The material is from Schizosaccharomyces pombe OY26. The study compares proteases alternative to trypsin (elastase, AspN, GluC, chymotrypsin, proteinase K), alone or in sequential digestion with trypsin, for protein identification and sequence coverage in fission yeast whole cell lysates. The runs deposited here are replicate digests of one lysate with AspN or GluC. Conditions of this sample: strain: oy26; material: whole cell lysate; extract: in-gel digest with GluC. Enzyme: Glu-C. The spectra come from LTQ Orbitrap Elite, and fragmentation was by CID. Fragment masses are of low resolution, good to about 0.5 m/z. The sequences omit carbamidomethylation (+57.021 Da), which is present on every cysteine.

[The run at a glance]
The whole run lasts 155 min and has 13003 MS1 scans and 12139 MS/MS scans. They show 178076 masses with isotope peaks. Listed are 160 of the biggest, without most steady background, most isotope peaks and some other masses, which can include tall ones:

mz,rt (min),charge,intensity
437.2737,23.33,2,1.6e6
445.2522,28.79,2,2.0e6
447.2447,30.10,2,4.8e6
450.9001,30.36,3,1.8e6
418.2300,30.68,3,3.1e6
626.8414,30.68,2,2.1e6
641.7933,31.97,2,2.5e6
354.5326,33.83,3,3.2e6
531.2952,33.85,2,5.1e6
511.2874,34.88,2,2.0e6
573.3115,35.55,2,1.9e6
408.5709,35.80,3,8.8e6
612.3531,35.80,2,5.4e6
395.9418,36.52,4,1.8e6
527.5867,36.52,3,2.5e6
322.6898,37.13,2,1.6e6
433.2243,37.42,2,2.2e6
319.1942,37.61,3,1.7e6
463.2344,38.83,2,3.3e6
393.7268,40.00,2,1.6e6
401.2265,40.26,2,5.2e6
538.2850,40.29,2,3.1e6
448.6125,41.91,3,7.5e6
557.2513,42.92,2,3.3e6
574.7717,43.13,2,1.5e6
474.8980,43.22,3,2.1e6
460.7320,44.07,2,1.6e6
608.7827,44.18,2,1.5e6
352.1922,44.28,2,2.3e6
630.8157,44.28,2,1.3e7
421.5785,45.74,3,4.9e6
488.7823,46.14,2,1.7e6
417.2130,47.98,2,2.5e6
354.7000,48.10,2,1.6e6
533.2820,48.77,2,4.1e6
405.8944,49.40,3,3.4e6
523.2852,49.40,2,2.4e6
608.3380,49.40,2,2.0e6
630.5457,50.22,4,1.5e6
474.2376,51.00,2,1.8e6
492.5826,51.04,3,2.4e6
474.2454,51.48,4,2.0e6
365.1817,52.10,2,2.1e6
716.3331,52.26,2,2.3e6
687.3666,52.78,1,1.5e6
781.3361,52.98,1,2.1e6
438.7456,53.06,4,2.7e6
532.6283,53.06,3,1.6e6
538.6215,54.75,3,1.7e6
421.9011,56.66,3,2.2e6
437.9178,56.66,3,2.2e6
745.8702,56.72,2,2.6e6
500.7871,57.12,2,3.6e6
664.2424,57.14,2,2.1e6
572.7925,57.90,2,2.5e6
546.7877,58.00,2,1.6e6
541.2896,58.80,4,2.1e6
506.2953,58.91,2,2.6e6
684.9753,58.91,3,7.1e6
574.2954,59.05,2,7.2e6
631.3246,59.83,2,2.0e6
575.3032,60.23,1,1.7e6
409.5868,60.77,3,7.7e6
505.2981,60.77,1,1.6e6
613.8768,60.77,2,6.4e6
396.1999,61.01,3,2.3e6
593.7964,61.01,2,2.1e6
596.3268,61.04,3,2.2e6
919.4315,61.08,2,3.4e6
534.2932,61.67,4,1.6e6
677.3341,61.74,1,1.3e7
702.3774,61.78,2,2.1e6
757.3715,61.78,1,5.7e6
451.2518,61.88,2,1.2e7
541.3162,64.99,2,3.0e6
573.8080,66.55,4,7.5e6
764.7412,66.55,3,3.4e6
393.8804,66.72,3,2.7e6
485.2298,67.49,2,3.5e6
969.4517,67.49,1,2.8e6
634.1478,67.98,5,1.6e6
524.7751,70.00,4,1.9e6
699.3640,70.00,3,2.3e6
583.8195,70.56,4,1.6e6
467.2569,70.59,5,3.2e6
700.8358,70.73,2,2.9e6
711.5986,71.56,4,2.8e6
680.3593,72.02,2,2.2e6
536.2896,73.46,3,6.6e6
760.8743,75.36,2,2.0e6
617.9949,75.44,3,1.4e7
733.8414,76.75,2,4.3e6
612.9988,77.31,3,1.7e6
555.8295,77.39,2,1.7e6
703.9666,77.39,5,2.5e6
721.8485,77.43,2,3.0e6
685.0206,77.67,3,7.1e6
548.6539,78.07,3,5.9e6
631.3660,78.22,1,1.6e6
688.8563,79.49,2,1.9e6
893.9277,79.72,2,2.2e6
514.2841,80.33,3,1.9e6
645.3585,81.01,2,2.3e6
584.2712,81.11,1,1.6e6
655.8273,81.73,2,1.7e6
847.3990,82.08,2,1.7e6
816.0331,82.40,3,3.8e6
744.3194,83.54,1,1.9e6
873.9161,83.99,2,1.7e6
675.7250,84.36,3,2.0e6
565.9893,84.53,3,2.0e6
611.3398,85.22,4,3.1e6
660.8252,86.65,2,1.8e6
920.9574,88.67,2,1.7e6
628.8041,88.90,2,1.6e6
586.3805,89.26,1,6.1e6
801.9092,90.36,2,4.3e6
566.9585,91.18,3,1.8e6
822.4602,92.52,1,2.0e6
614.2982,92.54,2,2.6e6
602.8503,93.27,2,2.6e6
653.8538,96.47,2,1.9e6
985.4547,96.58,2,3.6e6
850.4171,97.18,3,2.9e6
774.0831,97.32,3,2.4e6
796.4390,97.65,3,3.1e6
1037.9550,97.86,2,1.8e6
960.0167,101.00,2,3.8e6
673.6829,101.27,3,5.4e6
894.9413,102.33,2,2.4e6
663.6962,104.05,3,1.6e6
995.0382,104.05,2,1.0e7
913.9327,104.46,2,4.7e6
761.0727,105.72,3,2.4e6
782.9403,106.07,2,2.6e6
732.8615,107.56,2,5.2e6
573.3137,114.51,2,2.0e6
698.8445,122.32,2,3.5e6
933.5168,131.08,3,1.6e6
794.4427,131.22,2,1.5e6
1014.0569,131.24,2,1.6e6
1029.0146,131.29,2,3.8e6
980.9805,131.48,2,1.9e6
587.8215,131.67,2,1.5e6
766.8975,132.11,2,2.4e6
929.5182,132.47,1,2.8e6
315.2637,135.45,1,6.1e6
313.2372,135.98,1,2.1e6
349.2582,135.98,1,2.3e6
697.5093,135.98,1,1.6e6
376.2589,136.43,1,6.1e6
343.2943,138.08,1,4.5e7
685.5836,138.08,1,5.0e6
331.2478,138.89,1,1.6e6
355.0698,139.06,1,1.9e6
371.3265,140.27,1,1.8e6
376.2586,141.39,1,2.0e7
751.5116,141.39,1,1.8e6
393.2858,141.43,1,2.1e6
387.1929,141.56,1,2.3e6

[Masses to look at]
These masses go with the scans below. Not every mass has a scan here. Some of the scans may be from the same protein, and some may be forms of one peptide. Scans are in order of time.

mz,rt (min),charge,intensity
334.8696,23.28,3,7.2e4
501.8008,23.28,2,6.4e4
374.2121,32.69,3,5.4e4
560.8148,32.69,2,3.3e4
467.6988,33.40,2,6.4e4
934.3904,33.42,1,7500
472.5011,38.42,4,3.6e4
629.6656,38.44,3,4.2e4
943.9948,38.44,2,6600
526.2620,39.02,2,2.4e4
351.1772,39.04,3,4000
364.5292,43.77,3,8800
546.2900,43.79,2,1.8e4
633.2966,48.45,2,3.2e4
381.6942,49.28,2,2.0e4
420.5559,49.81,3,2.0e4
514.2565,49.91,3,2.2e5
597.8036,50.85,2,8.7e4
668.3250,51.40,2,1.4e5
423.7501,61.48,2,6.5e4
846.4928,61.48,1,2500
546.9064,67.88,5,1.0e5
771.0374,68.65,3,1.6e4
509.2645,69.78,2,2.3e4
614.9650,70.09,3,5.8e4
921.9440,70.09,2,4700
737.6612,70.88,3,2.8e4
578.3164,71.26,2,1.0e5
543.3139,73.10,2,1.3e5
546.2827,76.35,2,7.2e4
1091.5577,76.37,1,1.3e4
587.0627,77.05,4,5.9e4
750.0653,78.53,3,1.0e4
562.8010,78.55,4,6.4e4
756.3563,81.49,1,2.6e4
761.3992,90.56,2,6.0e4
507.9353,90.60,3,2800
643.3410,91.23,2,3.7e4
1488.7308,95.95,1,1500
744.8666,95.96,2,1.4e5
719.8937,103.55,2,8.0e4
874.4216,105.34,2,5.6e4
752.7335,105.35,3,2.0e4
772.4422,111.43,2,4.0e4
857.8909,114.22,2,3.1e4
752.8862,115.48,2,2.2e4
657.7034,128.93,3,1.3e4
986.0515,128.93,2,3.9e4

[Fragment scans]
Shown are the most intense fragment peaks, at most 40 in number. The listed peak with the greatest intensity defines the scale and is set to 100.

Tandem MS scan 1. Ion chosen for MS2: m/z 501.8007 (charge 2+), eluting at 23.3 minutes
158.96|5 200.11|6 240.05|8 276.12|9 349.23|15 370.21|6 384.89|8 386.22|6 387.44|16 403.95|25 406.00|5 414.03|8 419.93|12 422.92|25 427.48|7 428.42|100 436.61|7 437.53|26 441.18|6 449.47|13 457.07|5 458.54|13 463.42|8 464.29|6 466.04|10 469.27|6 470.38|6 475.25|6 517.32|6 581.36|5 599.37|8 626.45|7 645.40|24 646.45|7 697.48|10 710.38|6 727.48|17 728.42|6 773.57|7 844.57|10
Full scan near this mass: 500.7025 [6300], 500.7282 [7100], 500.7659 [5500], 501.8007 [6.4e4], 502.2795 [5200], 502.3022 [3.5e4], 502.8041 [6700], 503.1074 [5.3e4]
Interpretation: SAAKKLQKE
Confidence: confident
Protein: Protein hob3 (hob3, Q9UUM7)
Interpreted peaks: 276.12 y2, 517.32 y4, 645.40 y5, 773.57 y6, 387.44 y6²⁺, 844.57 y7, 422.92 y7²⁺, 458.54 y8²⁺, 158.96 b2, 599.37 b6, 727.48 b7, 428.42 b8²⁺, 386.22 y3-H2O, 449.47 y8-H2O²⁺, 469.27 b5-NH3, 581.36 b6-H2O, 710.38 b7-NH3, 646.45 y5+i, 728.42 b7+i

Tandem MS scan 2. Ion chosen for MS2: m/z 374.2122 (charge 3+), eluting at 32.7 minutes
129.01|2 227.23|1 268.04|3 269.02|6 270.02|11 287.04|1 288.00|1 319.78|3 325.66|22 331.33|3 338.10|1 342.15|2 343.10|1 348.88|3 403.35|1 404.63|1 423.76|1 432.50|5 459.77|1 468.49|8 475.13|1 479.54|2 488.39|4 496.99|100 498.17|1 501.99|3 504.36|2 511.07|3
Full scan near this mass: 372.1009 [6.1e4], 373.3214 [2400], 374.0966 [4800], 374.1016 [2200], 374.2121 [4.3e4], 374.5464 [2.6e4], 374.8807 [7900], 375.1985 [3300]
Interpretation: KGQRFTVRE
Confidence: confident
Protein: Elongation factor Tu, mitochondrial (tuf1, Q9Y700)
Interpreted peaks: 270.02 y6³⁺, 468.49 y7²⁺, 496.99 y8²⁺

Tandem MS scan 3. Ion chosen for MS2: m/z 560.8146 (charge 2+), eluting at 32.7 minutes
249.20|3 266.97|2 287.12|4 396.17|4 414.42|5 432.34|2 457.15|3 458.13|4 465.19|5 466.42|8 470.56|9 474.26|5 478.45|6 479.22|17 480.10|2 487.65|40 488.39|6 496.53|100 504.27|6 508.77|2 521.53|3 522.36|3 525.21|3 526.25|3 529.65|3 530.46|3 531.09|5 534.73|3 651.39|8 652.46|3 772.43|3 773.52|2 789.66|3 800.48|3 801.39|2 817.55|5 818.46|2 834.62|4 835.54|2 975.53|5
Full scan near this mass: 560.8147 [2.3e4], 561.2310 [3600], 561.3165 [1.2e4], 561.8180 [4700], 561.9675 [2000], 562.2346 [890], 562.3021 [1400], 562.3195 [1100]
Interpretation: KGQRFTVRE
Confidence: confident
Protein: Elongation factor Tu, mitochondrial (tuf1, Q9Y700)
Interpreted peaks: 504.27 y4, 651.39 y5, 496.53 y8²⁺, 470.56 b4, 817.55 b7, 487.65 b8²⁺, 287.12 y2-NH3, 975.53 y8-NH3, 800.48 b7-NH3, 652.46 y5+i, 818.46 b7+i

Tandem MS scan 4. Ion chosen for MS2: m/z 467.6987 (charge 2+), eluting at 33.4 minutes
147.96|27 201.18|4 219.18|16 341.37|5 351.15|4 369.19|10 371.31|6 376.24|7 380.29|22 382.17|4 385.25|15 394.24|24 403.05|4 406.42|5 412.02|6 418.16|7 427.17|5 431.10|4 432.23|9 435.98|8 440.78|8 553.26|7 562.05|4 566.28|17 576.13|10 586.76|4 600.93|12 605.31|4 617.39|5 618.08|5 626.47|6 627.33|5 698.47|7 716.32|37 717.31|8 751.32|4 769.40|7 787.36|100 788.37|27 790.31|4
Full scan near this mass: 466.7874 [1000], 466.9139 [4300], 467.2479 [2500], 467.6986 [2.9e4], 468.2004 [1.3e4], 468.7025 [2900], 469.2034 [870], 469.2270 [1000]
Interpretation: GSSHPSYAE
Confidence: confident
Protein: Uncharacterized protein C11C11.06c (SPBC11C11.06c, Q10195)
Interpreted peaks: 147.96 y1, 219.18 y2, 382.17 y3, 566.28 y5, 790.31 y7, 369.19 b4, 553.26 b6, 716.32 b7, 787.36 b8, 394.24 b8²⁺, 201.18 y2-H2O, 351.15 b4-H2O, 769.40 b8-H2O, 385.25 b8-H2O²⁺, 717.31 b7+i, 788.37 b8+i

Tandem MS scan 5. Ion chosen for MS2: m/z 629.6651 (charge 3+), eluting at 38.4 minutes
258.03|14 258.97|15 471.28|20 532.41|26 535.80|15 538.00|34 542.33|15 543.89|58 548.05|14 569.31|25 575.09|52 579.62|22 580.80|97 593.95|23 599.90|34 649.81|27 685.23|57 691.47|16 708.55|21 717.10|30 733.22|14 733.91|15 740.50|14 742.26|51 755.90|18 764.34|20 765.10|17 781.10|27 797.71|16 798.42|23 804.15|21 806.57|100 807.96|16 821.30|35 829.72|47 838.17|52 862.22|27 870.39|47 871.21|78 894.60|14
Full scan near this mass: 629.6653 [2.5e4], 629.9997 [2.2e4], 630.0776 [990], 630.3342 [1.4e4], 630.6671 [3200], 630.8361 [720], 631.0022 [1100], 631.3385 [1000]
Interpretation: VLNKGVSKDEKVANEQE
Confidence: confident
Protein: Probable 26S proteasome regulatory subunit rpn6 (rpn6, Q9P7S2)
Interpreted peaks: 717.10 y13²⁺, 781.10 y14²⁺, 838.17 y15²⁺, 894.60 y16²⁺, 471.28 b9²⁺, 535.80 b10²⁺, 599.90 b11²⁺, 649.81 b12²⁺, 685.23 b13²⁺, 742.26 b14²⁺, 806.57 b15²⁺, 538.00 b15³⁺, 870.39 b16²⁺, 580.80 b16³⁺, 258.03 y2-H2O

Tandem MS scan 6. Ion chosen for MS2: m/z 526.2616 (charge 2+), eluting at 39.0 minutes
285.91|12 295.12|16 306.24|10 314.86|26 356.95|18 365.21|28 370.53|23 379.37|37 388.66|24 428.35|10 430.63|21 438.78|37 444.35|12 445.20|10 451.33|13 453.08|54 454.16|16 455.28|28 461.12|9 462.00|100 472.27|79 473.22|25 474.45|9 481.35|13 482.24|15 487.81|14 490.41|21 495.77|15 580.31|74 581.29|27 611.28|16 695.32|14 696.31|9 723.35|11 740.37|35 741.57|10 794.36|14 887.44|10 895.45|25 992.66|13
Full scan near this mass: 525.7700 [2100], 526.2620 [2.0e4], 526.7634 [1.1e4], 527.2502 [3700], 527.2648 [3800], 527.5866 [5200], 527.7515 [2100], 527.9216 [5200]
Interpretation: RTVDREFE
Confidence: confident
Protein: Protein hob3 (hob3, Q9UUM7)
Interpreted peaks: 295.12 y2, 580.31 y4, 695.32 y5, 794.36 y6, 895.45 y7, 472.27 b4, 314.86 b5²⁺, 379.37 b6²⁺, 453.08 b7²⁺, 455.28 b4-NH3, 611.28 b5-NH3, 740.37 b6-NH3, 887.44 b7-NH3, 473.22 b4+i, 581.29 y4+i, 696.31 y5+i

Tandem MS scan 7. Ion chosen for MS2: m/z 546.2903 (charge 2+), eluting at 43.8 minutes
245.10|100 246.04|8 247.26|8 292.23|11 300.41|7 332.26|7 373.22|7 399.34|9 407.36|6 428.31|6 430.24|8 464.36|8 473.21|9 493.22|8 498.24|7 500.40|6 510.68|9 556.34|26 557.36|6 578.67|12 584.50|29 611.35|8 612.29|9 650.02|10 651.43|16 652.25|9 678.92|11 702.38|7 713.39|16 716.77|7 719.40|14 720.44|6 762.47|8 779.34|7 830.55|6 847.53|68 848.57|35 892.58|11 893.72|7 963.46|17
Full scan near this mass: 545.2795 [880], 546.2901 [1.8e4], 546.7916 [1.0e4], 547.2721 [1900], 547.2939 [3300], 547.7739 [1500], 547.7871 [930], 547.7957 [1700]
Interpretation: KALQDYKPE
Confidence: confident
Protein: Probable 26S proteasome regulatory subunit rpn6 (rpn6, Q9P7S2)
Interpreted peaks: 245.10 y2, 373.22 y3, 651.43 y5, 779.34 y6, 892.58 y7, 963.46 y8, 556.34 b5, 719.40 b6, 847.53 b7, 762.47 y6-NH3, 702.38 b6-NH3, 830.55 b7-NH3, 557.36 b5+i, 720.44 b6+i, 848.57 b7+i, 893.72 y7+i

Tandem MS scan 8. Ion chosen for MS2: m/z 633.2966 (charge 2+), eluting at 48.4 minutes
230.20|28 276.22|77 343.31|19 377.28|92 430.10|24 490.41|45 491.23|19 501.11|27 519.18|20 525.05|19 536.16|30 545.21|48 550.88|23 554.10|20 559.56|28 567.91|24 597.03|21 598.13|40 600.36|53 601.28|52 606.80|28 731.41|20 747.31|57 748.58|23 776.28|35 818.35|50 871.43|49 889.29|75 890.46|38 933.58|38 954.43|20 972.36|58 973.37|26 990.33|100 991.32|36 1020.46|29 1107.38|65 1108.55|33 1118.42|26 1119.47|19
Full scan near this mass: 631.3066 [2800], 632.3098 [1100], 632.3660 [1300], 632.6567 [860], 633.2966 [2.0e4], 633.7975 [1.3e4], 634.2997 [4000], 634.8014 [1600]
Interpretation: SASSDAEQITKE
Confidence: confident
Protein: Nucleoporin nup211 (nup211, O74424)
Interpreted peaks: 276.22 y2, 377.28 y3, 490.41 y4, 747.31 y6, 818.35 y7, 933.58 y8, 1020.46 y9, 1107.38 y10, 554.10 y10²⁺, 519.18 b6, 776.28 b8, 889.29 b9, 990.33 b10, 1118.42 b11, 430.10 b5-H2O, 501.11 b6-H2O, 871.43 b9-H2O, 972.36 b10-H2O, 491.23 y4+i, 890.46 b9+i, 991.32 b10+i, 1108.55 y10+i, 1119.47 b11+i

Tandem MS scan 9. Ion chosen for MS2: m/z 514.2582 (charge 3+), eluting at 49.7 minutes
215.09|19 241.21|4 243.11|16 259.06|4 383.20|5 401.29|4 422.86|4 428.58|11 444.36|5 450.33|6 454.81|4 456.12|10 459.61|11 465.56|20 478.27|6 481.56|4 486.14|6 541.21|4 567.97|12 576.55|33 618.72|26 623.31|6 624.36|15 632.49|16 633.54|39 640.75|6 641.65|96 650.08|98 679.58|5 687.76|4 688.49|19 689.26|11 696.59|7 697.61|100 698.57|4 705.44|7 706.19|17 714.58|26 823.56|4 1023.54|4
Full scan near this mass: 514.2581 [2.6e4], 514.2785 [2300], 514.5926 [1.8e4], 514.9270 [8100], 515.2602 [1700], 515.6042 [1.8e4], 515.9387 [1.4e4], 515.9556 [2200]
Interpretation: IESLKDSNHQLQE
Confidence: confident
Protein: Nucleoporin nup211 (nup211, O74424)
Interpreted peaks: 428.58 y7²⁺, 650.08 y11²⁺, 714.58 y12²⁺, 243.11 b2, 444.36 b8²⁺, 576.55 b10²⁺, 633.54 b11²⁺, 697.61 b12²⁺, 465.56 b12³⁺, 259.06 y2-NH3, 705.44 y12-H2O²⁺, 567.97 b10-H2O²⁺, 624.36 b11-H2O²⁺, 688.49 b12-H2O²⁺, 215.09 a2

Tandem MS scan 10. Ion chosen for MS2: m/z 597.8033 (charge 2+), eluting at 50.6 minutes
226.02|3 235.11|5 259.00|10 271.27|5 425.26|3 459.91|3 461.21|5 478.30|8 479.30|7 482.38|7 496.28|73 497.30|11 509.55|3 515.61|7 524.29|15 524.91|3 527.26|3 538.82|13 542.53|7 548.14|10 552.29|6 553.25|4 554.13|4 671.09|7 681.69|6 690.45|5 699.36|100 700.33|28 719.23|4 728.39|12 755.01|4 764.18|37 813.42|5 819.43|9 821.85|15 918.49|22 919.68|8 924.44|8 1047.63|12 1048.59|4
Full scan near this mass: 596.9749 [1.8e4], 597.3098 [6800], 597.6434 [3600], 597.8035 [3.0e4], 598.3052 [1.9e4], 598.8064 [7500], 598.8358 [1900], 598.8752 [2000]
Interpretation: KAAPQPPEVEE
Confidence: confident
Protein: Uncharacterized protein C11C11.06c (SPBC11C11.06c, Q10195)
Interpreted peaks: 699.36 y6, 924.44 y8, 271.27 b3, 496.28 b5, 690.45 b7, 819.43 b8, 918.49 b9, 1047.63 b10, 524.29 b10²⁺, 259.00 y2-H2O, 478.30 b5-H2O, 497.30 b5+i, 700.33 y6+i, 919.68 b9+i

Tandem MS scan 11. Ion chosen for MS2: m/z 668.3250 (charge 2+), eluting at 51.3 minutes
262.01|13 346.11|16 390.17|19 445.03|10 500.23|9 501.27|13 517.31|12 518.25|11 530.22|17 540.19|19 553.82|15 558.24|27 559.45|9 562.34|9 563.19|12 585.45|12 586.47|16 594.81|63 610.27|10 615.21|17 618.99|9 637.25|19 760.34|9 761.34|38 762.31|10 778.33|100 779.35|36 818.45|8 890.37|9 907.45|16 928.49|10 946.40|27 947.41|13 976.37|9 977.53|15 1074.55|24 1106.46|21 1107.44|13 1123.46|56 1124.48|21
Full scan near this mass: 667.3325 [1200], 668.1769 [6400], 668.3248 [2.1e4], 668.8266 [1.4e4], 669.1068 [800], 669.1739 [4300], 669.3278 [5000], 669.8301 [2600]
Interpretation: VLSEEPYQKNE
Confidence: confident
Protein: Uncharacterized protein C11C11.06c (SPBC11C11.06c, Q10195)
Interpreted peaks: 262.01 y2, 390.17 y3, 518.25 y4, 778.33 y6, 907.45 y7, 1123.46 y9, 562.34 y9²⁺, 618.99 y10²⁺, 558.24 b5, 818.45 b7, 946.40 b8, 1074.55 b9, 594.81 b10²⁺, 500.23 y4-H2O, 501.27 y4-NH3, 760.34 y6-H2O, 761.34 y6-NH3, 890.37 y7-NH3, 1106.46 y9-NH3, 540.19 b5-H2O, 637.25 b6-H2O, 928.49 b8-H2O, 530.22 a5, 762.31 y6-NH3+i, 779.35 y6+i, 947.41 b8+i, 1107.44 y9-NH3+i, 1124.48 y9+i

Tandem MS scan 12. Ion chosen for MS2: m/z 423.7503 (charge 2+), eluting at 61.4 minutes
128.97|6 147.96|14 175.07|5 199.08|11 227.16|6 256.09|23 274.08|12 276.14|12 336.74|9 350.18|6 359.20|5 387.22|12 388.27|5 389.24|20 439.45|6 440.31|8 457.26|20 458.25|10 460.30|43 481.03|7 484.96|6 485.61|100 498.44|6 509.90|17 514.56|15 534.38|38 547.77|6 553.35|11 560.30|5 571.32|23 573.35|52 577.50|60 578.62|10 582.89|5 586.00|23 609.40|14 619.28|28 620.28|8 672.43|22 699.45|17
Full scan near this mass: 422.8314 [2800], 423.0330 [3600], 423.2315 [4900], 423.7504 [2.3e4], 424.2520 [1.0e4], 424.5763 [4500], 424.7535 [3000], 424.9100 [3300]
Interpretation: SSVLALKE
Confidence: confident
Protein: Deubiquitination-protection protein dph1 (dph1, Q10169)
Interpreted peaks: 147.96 y1, 276.14 y2, 389.24 y3, 460.30 y4, 573.35 y5, 672.43 y6, 336.74 y6²⁺, 175.07 b2, 274.08 b3, 387.22 b4, 571.32 b6, 699.45 b7, 350.18 b7²⁺, 256.09 b3-H2O, 440.31 b5-H2O, 553.35 b6-H2O, 359.20 a4

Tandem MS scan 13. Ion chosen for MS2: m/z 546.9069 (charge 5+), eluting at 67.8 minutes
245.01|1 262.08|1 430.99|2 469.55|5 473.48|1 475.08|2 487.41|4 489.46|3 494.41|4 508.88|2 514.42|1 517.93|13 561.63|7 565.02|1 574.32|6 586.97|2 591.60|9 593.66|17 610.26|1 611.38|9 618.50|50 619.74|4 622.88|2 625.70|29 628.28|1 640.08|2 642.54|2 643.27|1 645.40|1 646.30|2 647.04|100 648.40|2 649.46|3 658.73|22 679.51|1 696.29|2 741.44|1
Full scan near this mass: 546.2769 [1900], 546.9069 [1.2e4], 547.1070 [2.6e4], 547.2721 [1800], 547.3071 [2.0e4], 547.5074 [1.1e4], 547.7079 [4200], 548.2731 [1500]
Interpretation: no reliable match

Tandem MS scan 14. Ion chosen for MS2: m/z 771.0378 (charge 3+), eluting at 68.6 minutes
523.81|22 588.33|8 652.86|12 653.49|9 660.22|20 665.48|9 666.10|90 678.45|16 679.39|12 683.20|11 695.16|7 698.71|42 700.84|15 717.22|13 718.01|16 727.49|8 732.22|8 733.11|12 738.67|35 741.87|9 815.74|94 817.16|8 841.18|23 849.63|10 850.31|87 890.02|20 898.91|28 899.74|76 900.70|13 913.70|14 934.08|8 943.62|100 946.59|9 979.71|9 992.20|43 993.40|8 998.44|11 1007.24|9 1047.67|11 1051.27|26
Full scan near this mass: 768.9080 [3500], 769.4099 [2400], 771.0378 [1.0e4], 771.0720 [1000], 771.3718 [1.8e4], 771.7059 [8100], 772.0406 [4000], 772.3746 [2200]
Interpretation: no peptide assigned

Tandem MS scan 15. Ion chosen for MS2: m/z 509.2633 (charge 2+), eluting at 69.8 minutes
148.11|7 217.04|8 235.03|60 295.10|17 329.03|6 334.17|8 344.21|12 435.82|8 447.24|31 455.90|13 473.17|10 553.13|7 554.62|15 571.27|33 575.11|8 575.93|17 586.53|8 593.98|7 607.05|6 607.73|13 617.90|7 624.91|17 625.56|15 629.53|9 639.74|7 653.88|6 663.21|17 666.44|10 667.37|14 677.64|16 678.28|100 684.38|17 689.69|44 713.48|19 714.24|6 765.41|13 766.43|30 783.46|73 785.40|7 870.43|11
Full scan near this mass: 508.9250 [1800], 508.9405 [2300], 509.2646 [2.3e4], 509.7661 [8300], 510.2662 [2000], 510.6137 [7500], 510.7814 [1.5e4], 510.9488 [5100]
Interpretation: TLNNQLVSE
Confidence: confident
Protein: Protein hob3 (hob3, Q9UUM7)
Interpreted peaks: 148.11 y1, 235.03 y2, 334.17 y3, 447.24 y4, 571.27 b5, 684.38 b6, 783.46 b7, 870.43 b8, 217.04 y2-H2O, 785.40 y7-H2O, 553.13 b5-H2O, 666.44 b6-H2O, 667.37 b6-NH3, 765.41 b7-H2O, 766.43 b7-NH3

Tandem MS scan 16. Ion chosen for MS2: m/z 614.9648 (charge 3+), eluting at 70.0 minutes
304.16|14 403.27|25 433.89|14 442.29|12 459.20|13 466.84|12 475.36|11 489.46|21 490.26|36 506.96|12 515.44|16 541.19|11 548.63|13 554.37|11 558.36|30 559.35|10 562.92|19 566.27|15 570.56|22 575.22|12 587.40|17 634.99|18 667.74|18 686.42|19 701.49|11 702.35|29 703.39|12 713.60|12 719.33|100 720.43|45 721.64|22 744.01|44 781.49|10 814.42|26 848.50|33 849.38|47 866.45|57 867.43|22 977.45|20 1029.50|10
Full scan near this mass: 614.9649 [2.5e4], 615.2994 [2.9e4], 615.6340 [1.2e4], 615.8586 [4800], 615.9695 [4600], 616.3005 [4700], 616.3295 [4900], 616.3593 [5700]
Interpretation: KMAQVQQYFDNSVRE
Confidence: confident
Protein: Protein hob3 (hob3, Q9UUM7)
Interpreted peaks: 304.16 y2, 403.27 y3, 490.26 y4, 719.33 y6, 866.45 y7, 433.89 y7²⁺, 1029.50 y8, 515.44 y8²⁺, 459.20 b4, 558.36 b5, 686.42 b6, 814.42 b7, 977.45 b8, 489.46 b8²⁺, 562.92 b9²⁺, 848.50 b14²⁺, 566.27 b14³⁺, 702.35 y6-NH3, 442.29 b4-NH3, 559.35 b5+i, 703.39 y6-NH3+i, 720.43 y6+i, 867.43 y7+i

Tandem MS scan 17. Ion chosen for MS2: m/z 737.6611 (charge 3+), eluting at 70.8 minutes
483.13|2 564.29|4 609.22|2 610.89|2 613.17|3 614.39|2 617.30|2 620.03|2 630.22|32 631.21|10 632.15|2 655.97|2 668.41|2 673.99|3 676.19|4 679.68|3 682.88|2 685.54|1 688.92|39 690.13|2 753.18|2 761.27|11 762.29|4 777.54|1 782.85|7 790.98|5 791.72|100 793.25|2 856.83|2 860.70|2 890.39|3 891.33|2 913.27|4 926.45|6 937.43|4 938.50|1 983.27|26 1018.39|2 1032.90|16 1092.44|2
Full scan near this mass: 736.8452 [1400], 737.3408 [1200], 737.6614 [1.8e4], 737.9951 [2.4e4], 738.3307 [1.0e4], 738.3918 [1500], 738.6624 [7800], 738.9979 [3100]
Interpretation: LTHPDPNDSDKMVMPGDNVE
Confidence: confident
Protein: Elongation factor Tu, mitochondrial (tuf1, Q9Y700)
Interpreted peaks: 630.22 y6, 761.27 y7, 564.29 b5, 890.39 b8, 1092.44 b10, 610.89 b11²⁺, 676.19 b12²⁺, 791.72 b14²⁺, 983.27 b18²⁺, 1032.90 b19²⁺, 688.92 b19³⁺, 613.17 y6-NH3, 631.21 y6+i, 762.29 y7+i, 891.33 b8+i

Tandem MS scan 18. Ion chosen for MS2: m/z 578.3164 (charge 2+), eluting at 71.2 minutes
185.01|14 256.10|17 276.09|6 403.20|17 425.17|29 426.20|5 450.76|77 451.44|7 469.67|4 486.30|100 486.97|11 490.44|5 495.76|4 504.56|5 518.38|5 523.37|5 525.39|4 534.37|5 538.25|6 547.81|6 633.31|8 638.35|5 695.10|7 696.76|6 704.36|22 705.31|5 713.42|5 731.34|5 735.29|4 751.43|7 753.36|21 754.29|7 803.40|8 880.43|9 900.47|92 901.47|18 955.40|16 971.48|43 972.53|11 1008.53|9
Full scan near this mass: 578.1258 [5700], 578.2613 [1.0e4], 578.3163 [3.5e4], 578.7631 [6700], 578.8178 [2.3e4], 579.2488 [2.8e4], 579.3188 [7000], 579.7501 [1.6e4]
Interpretation: AIAPVADIEKE
Confidence: confident
Protein: Deubiquitination-protection protein dph1 (dph1, Q10169)
Interpreted peaks: 276.09 y2, 518.38 y4, 633.31 y5, 704.36 y6, 803.40 y7, 900.47 y8, 450.76 y8²⁺, 971.48 y9, 486.30 y9²⁺, 185.01 b2, 256.10 b3, 523.37 b6, 638.35 b7, 751.43 b8, 880.43 b9, 1008.53 b10, 705.31 y6+i, 901.47 y8+i, 972.53 y9+i

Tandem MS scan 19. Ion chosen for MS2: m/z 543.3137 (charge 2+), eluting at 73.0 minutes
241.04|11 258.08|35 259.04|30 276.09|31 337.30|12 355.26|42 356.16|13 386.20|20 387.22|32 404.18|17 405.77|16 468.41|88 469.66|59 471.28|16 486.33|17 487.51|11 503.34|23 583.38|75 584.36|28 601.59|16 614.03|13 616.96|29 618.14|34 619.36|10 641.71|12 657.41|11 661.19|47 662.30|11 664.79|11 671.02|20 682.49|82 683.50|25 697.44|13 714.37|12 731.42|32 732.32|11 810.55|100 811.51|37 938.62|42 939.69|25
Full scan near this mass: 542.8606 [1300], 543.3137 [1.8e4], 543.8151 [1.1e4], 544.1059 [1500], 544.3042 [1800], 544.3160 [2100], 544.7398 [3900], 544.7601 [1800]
Interpretation: KLILDVQQE
Confidence: confident
Protein: Probable oxygen-dependent coproporphyrinogen-III oxidase (hem13, Q9UTE2)
Interpreted peaks: 276.09 y2, 404.18 y3, 503.34 y4, 618.14 y5, 731.42 y6, 355.26 b3, 468.41 b4, 583.38 b5, 682.49 b6, 810.55 b7, 405.77 b7²⁺, 938.62 b8, 386.20 y3-H2O, 387.22 y3-NH3, 714.37 y6-NH3, 337.30 b3-H2O, 356.16 b3+i, 584.36 b5+i, 683.50 b6+i, 732.32 y6+i, 811.51 b7+i, 939.69 b8+i

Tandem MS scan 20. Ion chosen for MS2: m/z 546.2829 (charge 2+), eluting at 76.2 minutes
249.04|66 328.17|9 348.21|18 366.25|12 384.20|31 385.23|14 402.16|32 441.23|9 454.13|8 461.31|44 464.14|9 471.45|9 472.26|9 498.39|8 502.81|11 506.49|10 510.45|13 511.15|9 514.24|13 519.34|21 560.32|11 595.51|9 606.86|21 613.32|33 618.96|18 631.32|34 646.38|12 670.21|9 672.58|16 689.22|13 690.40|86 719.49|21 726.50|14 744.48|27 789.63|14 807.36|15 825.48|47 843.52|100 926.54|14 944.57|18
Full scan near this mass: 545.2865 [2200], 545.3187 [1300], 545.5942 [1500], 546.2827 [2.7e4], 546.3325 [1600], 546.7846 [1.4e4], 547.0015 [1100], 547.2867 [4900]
Interpretation: GGSTVGTALVTE
Confidence: confident
Protein: Elongation factor Tu, mitochondrial (tuf1, Q9Y700)
Interpreted peaks: 249.04 y2, 348.21 y3, 461.31 y4, 690.40 y7, 402.16 b5, 560.32 b7, 631.32 b8, 744.48 b9, 843.52 b10, 944.57 b11, 384.20 b5-H2O, 441.23 b6-H2O, 613.32 b8-H2O, 726.50 b9-H2O, 825.48 b10-H2O, 926.54 b11-H2O

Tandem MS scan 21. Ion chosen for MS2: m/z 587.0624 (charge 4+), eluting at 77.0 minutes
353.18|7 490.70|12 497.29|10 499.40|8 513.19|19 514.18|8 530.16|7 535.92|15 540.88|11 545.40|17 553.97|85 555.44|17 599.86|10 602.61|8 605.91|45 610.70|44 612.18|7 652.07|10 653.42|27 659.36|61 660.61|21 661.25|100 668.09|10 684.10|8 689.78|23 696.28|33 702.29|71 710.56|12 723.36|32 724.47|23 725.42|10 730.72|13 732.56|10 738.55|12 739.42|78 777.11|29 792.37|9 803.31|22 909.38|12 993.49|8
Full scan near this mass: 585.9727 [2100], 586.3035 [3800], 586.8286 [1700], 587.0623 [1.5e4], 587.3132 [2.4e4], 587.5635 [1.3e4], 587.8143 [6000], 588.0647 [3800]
Interpretation: no peptide assigned

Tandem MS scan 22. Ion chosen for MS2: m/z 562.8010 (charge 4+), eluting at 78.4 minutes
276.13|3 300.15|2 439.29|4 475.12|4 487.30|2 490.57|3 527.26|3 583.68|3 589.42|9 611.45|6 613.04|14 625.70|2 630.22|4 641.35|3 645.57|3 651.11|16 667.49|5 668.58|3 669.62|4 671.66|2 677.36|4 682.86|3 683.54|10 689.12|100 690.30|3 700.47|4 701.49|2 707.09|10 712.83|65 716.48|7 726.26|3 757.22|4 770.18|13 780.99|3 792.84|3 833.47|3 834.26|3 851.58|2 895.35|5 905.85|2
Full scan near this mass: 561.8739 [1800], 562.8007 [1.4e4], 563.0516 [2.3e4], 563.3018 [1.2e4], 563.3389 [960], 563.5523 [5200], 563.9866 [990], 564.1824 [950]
Interpretation: LANNAVKSNDIEKAIDLYKE
Confidence: confident
Protein: Probable 26S proteasome regulatory subunit rpn6 (rpn6, Q9P7S2)
Interpreted peaks: 276.13 y2, 439.29 y3, 667.49 y5, 851.58 y7, 611.45 y10²⁺, 589.42 y15³⁺, 613.04 y16³⁺, 651.11 y17³⁺, 689.12 y18³⁺, 712.83 y19³⁺, 905.85 b17²⁺, 683.54 a7

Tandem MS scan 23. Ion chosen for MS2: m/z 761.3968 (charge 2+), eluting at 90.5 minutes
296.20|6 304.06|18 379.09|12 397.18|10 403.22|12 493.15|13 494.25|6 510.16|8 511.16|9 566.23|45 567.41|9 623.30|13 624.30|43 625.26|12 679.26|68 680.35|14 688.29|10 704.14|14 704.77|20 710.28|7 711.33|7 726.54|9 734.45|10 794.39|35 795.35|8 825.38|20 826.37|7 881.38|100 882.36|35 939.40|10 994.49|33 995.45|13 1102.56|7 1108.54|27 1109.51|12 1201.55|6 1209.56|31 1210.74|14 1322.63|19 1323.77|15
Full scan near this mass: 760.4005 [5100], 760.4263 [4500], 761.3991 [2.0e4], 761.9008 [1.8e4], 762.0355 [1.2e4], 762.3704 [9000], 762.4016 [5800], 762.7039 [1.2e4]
Interpretation: QALTNLSDLYVRE
Confidence: confident
Protein: Probable 26S proteasome regulatory subunit rpn6 (rpn6, Q9P7S2)
Interpreted peaks: 304.06 y2, 403.22 y3, 566.23 y4, 679.26 y5, 794.39 y6, 881.38 y7, 994.49 y8, 1108.54 y9, 1209.56 y10, 1322.63 y11, 296.20 b3-NH3, 397.18 b4-NH3, 510.16 b5-H2O, 511.16 b5-NH3, 623.30 b6-H2O, 624.30 b6-NH3, 710.28 b7-H2O, 711.33 b7-NH3, 825.38 b8-H2O, 939.40 b9-NH3, 1102.56 b10-NH3, 1201.55 b11-NH3, 688.29 y12-H2O²⁺ or b12²⁺, 567.41 y4+i, 625.26 b6-NH3+i, 680.35 y5+i, 795.35 y6+i, 882.36 y7+i, 995.45 y8+i, 1109.51 y9+i, 1210.74 y10+i, 1323.77 y11+i

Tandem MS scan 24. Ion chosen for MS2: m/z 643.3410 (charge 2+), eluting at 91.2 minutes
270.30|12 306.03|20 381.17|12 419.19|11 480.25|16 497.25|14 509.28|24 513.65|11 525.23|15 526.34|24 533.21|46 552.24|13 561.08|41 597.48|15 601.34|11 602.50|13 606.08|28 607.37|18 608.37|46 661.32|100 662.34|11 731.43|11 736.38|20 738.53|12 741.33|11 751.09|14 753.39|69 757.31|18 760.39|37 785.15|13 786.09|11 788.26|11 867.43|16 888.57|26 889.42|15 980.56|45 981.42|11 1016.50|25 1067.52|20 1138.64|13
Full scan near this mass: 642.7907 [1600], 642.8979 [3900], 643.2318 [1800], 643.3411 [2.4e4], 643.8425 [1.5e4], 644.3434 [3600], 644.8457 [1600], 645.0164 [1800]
Interpretation: GLVQQVQNLSAE
Confidence: confident
Protein: Nucleoporin nup211 (nup211, O74424)
Interpreted peaks: 306.03 y3, 419.19 y4, 533.21 y5, 661.32 y6, 760.39 y7, 888.57 y8, 1016.50 y9, 270.30 b3, 526.34 b5, 753.39 b7, 867.43 b8, 980.56 b9, 1067.52 b10, 1138.64 b11, 381.17 b4-NH3, 509.28 b5-NH3, 607.37 b6-H2O, 608.37 b6-NH3, 736.38 b7-NH3, 662.34 y6+i, 889.42 y8+i, 981.42 b9+i

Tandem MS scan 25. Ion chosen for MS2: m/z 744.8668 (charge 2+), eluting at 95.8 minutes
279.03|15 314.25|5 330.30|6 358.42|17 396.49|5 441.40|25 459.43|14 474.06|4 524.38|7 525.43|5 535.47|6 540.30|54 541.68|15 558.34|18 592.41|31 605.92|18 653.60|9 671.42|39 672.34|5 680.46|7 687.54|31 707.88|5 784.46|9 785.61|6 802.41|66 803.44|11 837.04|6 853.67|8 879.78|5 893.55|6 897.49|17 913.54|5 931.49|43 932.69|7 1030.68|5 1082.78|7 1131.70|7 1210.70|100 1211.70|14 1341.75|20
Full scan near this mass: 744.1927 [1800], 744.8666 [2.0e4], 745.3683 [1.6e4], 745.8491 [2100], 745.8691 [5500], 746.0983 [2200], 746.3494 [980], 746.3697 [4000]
Interpretation: [+42.0106]-SDITVEPIGKQME
Confidence: confident
Protein: Probable oxygen-dependent coproporphyrinogen-III oxidase (hem13, Q9UTE2)
Interpreted peaks: 279.03 y2, 535.47 y4, 592.41 y5, 802.41 y7, 931.49 y8, 1030.68 y9, 1131.70 y10, 680.46 y12²⁺, 358.42 b3, 459.43 b4, 558.34 b5, 687.54 b6, 784.46 b7, 897.49 b8, 1082.78 b10, 1210.70 b11, 605.92 b11²⁺, 1341.75 b12, 913.54 y8-H2O, 441.40 b4-H2O, 540.30 b5-H2O, 330.30 a3, 671.42 b12²⁺ or y12-H2O²⁺, 803.44 y7+i, 1211.70 b11+i

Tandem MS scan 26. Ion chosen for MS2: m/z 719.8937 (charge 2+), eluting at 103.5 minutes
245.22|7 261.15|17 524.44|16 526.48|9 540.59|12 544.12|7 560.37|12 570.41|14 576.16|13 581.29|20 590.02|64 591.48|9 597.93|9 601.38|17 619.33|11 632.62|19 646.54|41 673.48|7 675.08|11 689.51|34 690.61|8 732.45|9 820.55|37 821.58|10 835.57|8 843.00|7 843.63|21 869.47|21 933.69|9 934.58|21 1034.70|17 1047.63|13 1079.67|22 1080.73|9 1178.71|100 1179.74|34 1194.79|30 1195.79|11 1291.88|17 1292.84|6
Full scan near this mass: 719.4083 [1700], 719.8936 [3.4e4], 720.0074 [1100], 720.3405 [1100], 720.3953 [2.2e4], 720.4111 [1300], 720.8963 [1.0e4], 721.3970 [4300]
Interpretation: MICTLIHPIVIE
Confidence: confident
Protein: Elongation factor Tu, mitochondrial (tuf1, Q9Y700)
Interpreted peaks: 261.15 y2, 570.41 y5, 820.55 y7, 933.69 y8, 1034.70 y9, 1194.79 y10, 597.93 y10²⁺, 245.22 b2, 619.33 b5, 732.45 b6, 869.47 b7, 1079.67 b9, 540.59 b9²⁺, 1178.71 b10, 590.02 b10²⁺, 1291.88 b11, 646.54 b11²⁺, 601.38 b5-H2O, 821.58 y7+i, 1080.73 b9+i, 1179.74 b10+i, 1195.79 y10+i, 1292.84 b11+i

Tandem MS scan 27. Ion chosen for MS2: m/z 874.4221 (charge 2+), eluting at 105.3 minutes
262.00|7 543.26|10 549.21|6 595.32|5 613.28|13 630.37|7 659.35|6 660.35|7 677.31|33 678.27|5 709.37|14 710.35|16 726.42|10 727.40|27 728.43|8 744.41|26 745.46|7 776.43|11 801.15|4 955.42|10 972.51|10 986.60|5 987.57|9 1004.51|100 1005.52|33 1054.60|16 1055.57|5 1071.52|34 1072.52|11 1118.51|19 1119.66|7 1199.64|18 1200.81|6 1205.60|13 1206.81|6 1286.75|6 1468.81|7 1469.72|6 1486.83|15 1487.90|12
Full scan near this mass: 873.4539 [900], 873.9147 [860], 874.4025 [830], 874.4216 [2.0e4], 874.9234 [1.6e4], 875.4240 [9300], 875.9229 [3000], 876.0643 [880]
Interpretation: LANMLSNPMVQSSINE
Confidence: confident
Protein: Deubiquitination-protection protein dph1 (dph1, Q10169)
Interpreted peaks: 262.00 y2, 549.21 y5, 677.31 y6, 776.43 y7, 1004.51 y9, 1118.51 y10, 1205.60 y11, 543.26 b5, 630.37 b6, 744.41 b7, 972.51 b9, 1071.52 b10, 1199.64 b11, 1286.75 b12, 1486.83 b14, 659.35 y6-H2O, 660.35 y6-NH3, 986.60 y9-H2O, 987.57 y9-NH3, 613.28 b6-NH3, 726.42 b7-H2O, 727.40 b7-NH3, 955.42 b9-NH3, 1054.60 b10-NH3, 1468.81 b14-H2O, 678.27 y6+i, 728.43 b7-NH3+i, 745.46 b7+i, 1005.52 y9+i, 1055.57 b10-NH3+i, 1072.52 b10+i, 1119.66 y10+i, 1200.81 b11+i, 1487.90 b14+i

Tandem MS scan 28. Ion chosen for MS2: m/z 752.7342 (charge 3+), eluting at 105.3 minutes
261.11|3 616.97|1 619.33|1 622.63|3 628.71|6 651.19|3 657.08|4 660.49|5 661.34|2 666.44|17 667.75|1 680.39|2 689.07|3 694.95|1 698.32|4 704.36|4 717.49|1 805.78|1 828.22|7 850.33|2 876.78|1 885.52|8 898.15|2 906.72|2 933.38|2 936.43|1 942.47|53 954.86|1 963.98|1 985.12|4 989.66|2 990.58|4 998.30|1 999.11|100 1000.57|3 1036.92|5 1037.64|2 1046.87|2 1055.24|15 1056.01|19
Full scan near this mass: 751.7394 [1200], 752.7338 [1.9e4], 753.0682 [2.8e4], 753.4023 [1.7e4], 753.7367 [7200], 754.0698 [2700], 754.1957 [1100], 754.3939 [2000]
Interpretation: LASDPIIRSHLSSLYDNLLE
Confidence: unlikely
Protein: Probable 26S proteasome regulatory subunit rpn6 (rpn6, Q9P7S2), if the peptide is right
Interpreted peaks: 261.11 y2, 1036.92 y18²⁺, 942.47 b17²⁺, 666.44 b18³⁺, 1055.24 b19²⁺

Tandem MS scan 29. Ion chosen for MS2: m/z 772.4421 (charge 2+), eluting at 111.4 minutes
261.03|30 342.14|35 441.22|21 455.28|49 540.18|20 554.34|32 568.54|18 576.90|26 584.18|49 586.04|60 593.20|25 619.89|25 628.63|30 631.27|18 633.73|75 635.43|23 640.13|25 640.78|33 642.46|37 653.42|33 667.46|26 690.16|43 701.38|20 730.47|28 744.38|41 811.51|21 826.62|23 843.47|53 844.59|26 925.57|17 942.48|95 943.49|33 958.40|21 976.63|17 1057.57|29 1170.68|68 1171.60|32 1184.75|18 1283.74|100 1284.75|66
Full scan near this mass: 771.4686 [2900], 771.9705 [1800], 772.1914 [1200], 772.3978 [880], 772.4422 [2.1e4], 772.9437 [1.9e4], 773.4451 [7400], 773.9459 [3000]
Interpretation: VIKNMGTVVDLLIE
Confidence: confident
Protein: Probable 26S proteasome regulatory subunit rpn6 (rpn6, Q9P7S2)
Interpreted peaks: 261.03 y2, 701.38 y6, 958.40 y9, 455.28 b4, 744.38 b7, 843.47 b8, 942.48 b9, 1057.57 b10, 1170.68 b11, 586.04 b11²⁺, 1283.74 b12, 642.46 b12²⁺, 925.57 b9-NH3, 844.59 b8+i, 943.49 b9+i, 1171.60 b11+i, 1284.75 b12+i

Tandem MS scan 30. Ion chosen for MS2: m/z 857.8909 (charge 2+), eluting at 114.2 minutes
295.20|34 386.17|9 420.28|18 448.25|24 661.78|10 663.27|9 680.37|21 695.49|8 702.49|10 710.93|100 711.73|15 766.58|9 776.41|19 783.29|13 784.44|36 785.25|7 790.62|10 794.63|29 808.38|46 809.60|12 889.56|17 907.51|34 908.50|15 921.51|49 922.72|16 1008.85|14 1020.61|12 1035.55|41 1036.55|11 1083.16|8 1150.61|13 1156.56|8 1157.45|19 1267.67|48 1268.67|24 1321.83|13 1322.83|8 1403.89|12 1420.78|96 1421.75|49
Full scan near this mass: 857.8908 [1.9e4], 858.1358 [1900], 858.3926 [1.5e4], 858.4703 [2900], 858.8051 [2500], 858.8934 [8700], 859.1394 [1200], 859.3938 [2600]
Interpretation: GGYGISCVIQDGNVFE
Confidence: confident
Protein: Probable oxygen-dependent coproporphyrinogen-III oxidase (hem13, Q9UTE2)
Interpreted peaks: 295.20 y2, 680.37 y6, 808.38 y7, 921.51 y8, 1020.61 y9, 1267.67 y11, 448.25 b5, 695.49 b7, 907.51 b9, 1035.55 b10, 1150.61 b11, 1420.78 b14, 663.27 y6-NH3, 776.41 b8-H2O, 889.56 b9-H2O, 420.28 a5, 908.50 b9+i, 1036.55 b10+i, 1268.67 y11+i, 1421.75 b14+i

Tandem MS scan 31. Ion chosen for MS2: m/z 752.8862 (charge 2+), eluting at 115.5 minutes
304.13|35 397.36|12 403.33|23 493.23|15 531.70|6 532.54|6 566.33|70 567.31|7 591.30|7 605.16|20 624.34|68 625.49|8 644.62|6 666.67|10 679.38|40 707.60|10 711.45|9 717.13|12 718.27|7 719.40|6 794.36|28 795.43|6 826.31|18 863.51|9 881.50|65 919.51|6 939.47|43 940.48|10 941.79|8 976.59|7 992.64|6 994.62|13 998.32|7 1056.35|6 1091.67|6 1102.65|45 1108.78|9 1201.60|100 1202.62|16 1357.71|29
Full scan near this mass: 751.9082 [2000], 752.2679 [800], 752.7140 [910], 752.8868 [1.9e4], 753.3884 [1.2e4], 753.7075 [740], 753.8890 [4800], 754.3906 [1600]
Compared with scan 23, this peptide measures about 17.02 Da lighter. The peaks in common include scan 23's y2, y3, y4, y5, y6, y7, y8 and y9.
Interpretation: [-17.0265]-QALTNLSDLYVRE
Confidence: confident
Protein: Probable 26S proteasome regulatory subunit rpn6 (rpn6, Q9P7S2)
Interpreted peaks: 304.13 y2, 403.33 y3, 566.33 y4, 679.38 y5, 794.36 y6, 881.50 y7, 994.62 y8, 1108.78 y9, 605.16 y10²⁺, 397.36 b4, 624.34 b6, 711.45 b7, 826.31 b8, 939.47 b9, 1102.65 b10, 1201.60 b11, 1357.71 b12, 863.51 y7-H2O, 976.59 y8-H2O, 1091.67 y9-NH3, 493.23 b5-H2O, 567.31 y4+i, 625.49 b6+i, 795.43 y6+i, 940.48 b9+i, 1202.62 b11+i

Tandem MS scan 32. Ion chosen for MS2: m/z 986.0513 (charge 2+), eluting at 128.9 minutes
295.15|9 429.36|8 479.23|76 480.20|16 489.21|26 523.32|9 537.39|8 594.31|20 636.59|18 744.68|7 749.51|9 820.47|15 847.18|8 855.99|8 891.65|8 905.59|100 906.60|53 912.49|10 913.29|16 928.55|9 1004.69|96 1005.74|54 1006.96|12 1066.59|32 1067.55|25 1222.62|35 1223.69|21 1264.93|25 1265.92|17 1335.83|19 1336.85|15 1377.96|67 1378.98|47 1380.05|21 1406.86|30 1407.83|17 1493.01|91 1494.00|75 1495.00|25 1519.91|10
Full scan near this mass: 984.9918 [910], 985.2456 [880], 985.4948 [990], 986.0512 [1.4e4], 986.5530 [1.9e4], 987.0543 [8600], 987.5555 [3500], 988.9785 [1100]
Interpretation: LPQLIALRVPYLDPSFE
Confidence: confident
Protein: Protein hob3 (hob3, Q9UUM7)
Interpreted peaks: 295.15 y2, 479.23 y4, 594.31 y5, 1066.59 y9, 1222.62 y10, 1335.83 y11, 1406.86 y12, 1519.91 y13, 636.59 b6, 749.51 b7, 905.59 b8, 1004.69 b9, 1264.93 b11, 1377.96 b12, 1493.01 b13, 537.39 a5, 480.20 y4+i, 906.60 b8+i, 1005.74 b9+i, 1067.55 y9+i, 1223.69 y10+i, 1265.92 b11+i, 1336.85 y11+i, 1378.98 b12+i, 1407.83 y12+i, 1494.00 b13+i

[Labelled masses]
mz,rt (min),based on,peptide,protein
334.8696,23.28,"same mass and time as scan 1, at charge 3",SAAKKLQKE,hob3
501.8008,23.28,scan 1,SAAKKLQKE,hob3
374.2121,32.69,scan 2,KGQRFTVRE,tuf1
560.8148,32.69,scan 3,KGQRFTVRE,tuf1
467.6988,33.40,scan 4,GSSHPSYAE,SPBC11C11.06c
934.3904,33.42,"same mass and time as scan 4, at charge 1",GSSHPSYAE,SPBC11C11.06c
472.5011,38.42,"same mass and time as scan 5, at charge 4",VLNKGVSKDEKVANEQE,rpn6
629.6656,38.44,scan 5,VLNKGVSKDEKVANEQE,rpn6
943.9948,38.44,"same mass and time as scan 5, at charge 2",VLNKGVSKDEKVANEQE,rpn6
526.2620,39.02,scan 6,RTVDREFE,hob3
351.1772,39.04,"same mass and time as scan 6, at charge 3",RTVDREFE,hob3
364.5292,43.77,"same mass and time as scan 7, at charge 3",KALQDYKPE,rpn6
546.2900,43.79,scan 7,KALQDYKPE,rpn6
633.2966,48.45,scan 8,SASSDAEQITKE,nup211
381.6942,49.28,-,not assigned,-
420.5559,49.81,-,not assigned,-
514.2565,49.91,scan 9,IESLKDSNHQLQE,nup211
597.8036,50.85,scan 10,KAAPQPPEVEE,SPBC11C11.06c
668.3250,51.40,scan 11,VLSEEPYQKNE,SPBC11C11.06c
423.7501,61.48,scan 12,SSVLALKE,dph1
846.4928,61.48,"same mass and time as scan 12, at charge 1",SSVLALKE,dph1
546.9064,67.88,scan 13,not assigned,-
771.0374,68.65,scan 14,not assigned,-
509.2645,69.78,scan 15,TLNNQLVSE,hob3
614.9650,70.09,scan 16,KMAQVQQYFDNSVRE,hob3
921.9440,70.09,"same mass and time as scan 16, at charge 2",KMAQVQQYFDNSVRE,hob3
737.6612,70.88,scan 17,LTHPDPNDSDKMVMPGDNVE,tuf1
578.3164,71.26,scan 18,AIAPVADIEKE,dph1
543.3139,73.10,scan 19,KLILDVQQE,hem13
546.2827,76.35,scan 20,GGSTVGTALVTE,tuf1
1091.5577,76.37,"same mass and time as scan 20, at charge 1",GGSTVGTALVTE,tuf1
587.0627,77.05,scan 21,not assigned,-
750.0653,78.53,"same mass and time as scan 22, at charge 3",LANNAVKSNDIEKAIDLYKE,rpn6
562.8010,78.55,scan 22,LANNAVKSNDIEKAIDLYKE,rpn6
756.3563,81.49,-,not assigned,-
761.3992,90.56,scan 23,QALTNLSDLYVRE,rpn6
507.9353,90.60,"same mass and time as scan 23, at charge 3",QALTNLSDLYVRE,rpn6
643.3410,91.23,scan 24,GLVQQVQNLSAE,nup211
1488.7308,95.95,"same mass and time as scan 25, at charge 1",[+42.0106]-SDITVEPIGKQME,hem13
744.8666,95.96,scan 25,[+42.0106]-SDITVEPIGKQME,hem13
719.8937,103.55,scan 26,MICTLIHPIVIE,tuf1
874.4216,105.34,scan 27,LANMLSNPMVQSSINE,dph1
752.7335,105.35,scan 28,LASDPIIRSHLSSLYDNLLE (only a guess),"rpn6, if the peptide is right"
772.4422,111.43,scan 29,VIKNMGTVVDLLIE,rpn6
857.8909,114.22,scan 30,GGYGISCVIQDGNVFE,hem13
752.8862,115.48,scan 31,[-17.0265]-QALTNLSDLYVRE,rpn6
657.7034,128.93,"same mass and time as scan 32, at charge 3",LPQLIALRVPYLDPSFE,hob3
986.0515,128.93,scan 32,LPQLIALRVPYLDPSFE,hob3

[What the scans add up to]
- Scans 1, 6, 15, 16 and 32: 5 peptides of Protein hob3 (hob3, Q9UUM7). These scans cover residues 26-33, 44-52, 179-204 and 220-234 of its 264 residues.
- Scans 2, 3, 17, 20 and 26: 4 peptides of Elongation factor Tu, mitochondrial (tuf1, Q9Y700). These scans cover residues 384-436 of its 439 residues.
- Scans 4, 10 and 11: 3 peptides of Uncharacterized protein C11C11.06c (SPBC11C11.06c, Q10195). These scans cover residues 6-14 and 28-49 of its 178 residues.
- Scans 5, 7, 22, 23, 29 and 31: 5 peptides of Probable 26S proteasome regulatory subunit rpn6 (rpn6, Q9P7S2). These scans cover residues 9-58, 302-310 and 401-414 of its 421 residues. Scan 28 may belong here too.
- Scans 8, 9 and 24: 3 peptides of Nucleoporin nup211 (nup211, O74424). These scans cover residues 1460-1484 and 1539-1550 of its 1837 residues.
- Scans 12, 18 and 27: 3 peptides of Deubiquitination-protection protein dph1 (dph1, Q10169). These scans cover residues 24-42 and 144-159 of its 354 residues.
- Scans 19, 25 and 30: 3 peptides of Probable oxygen-dependent coproporphyrinogen-III oxidase (hem13, Q9UTE2). These scans cover residues 2-23 and 46-61 of its 312 residues.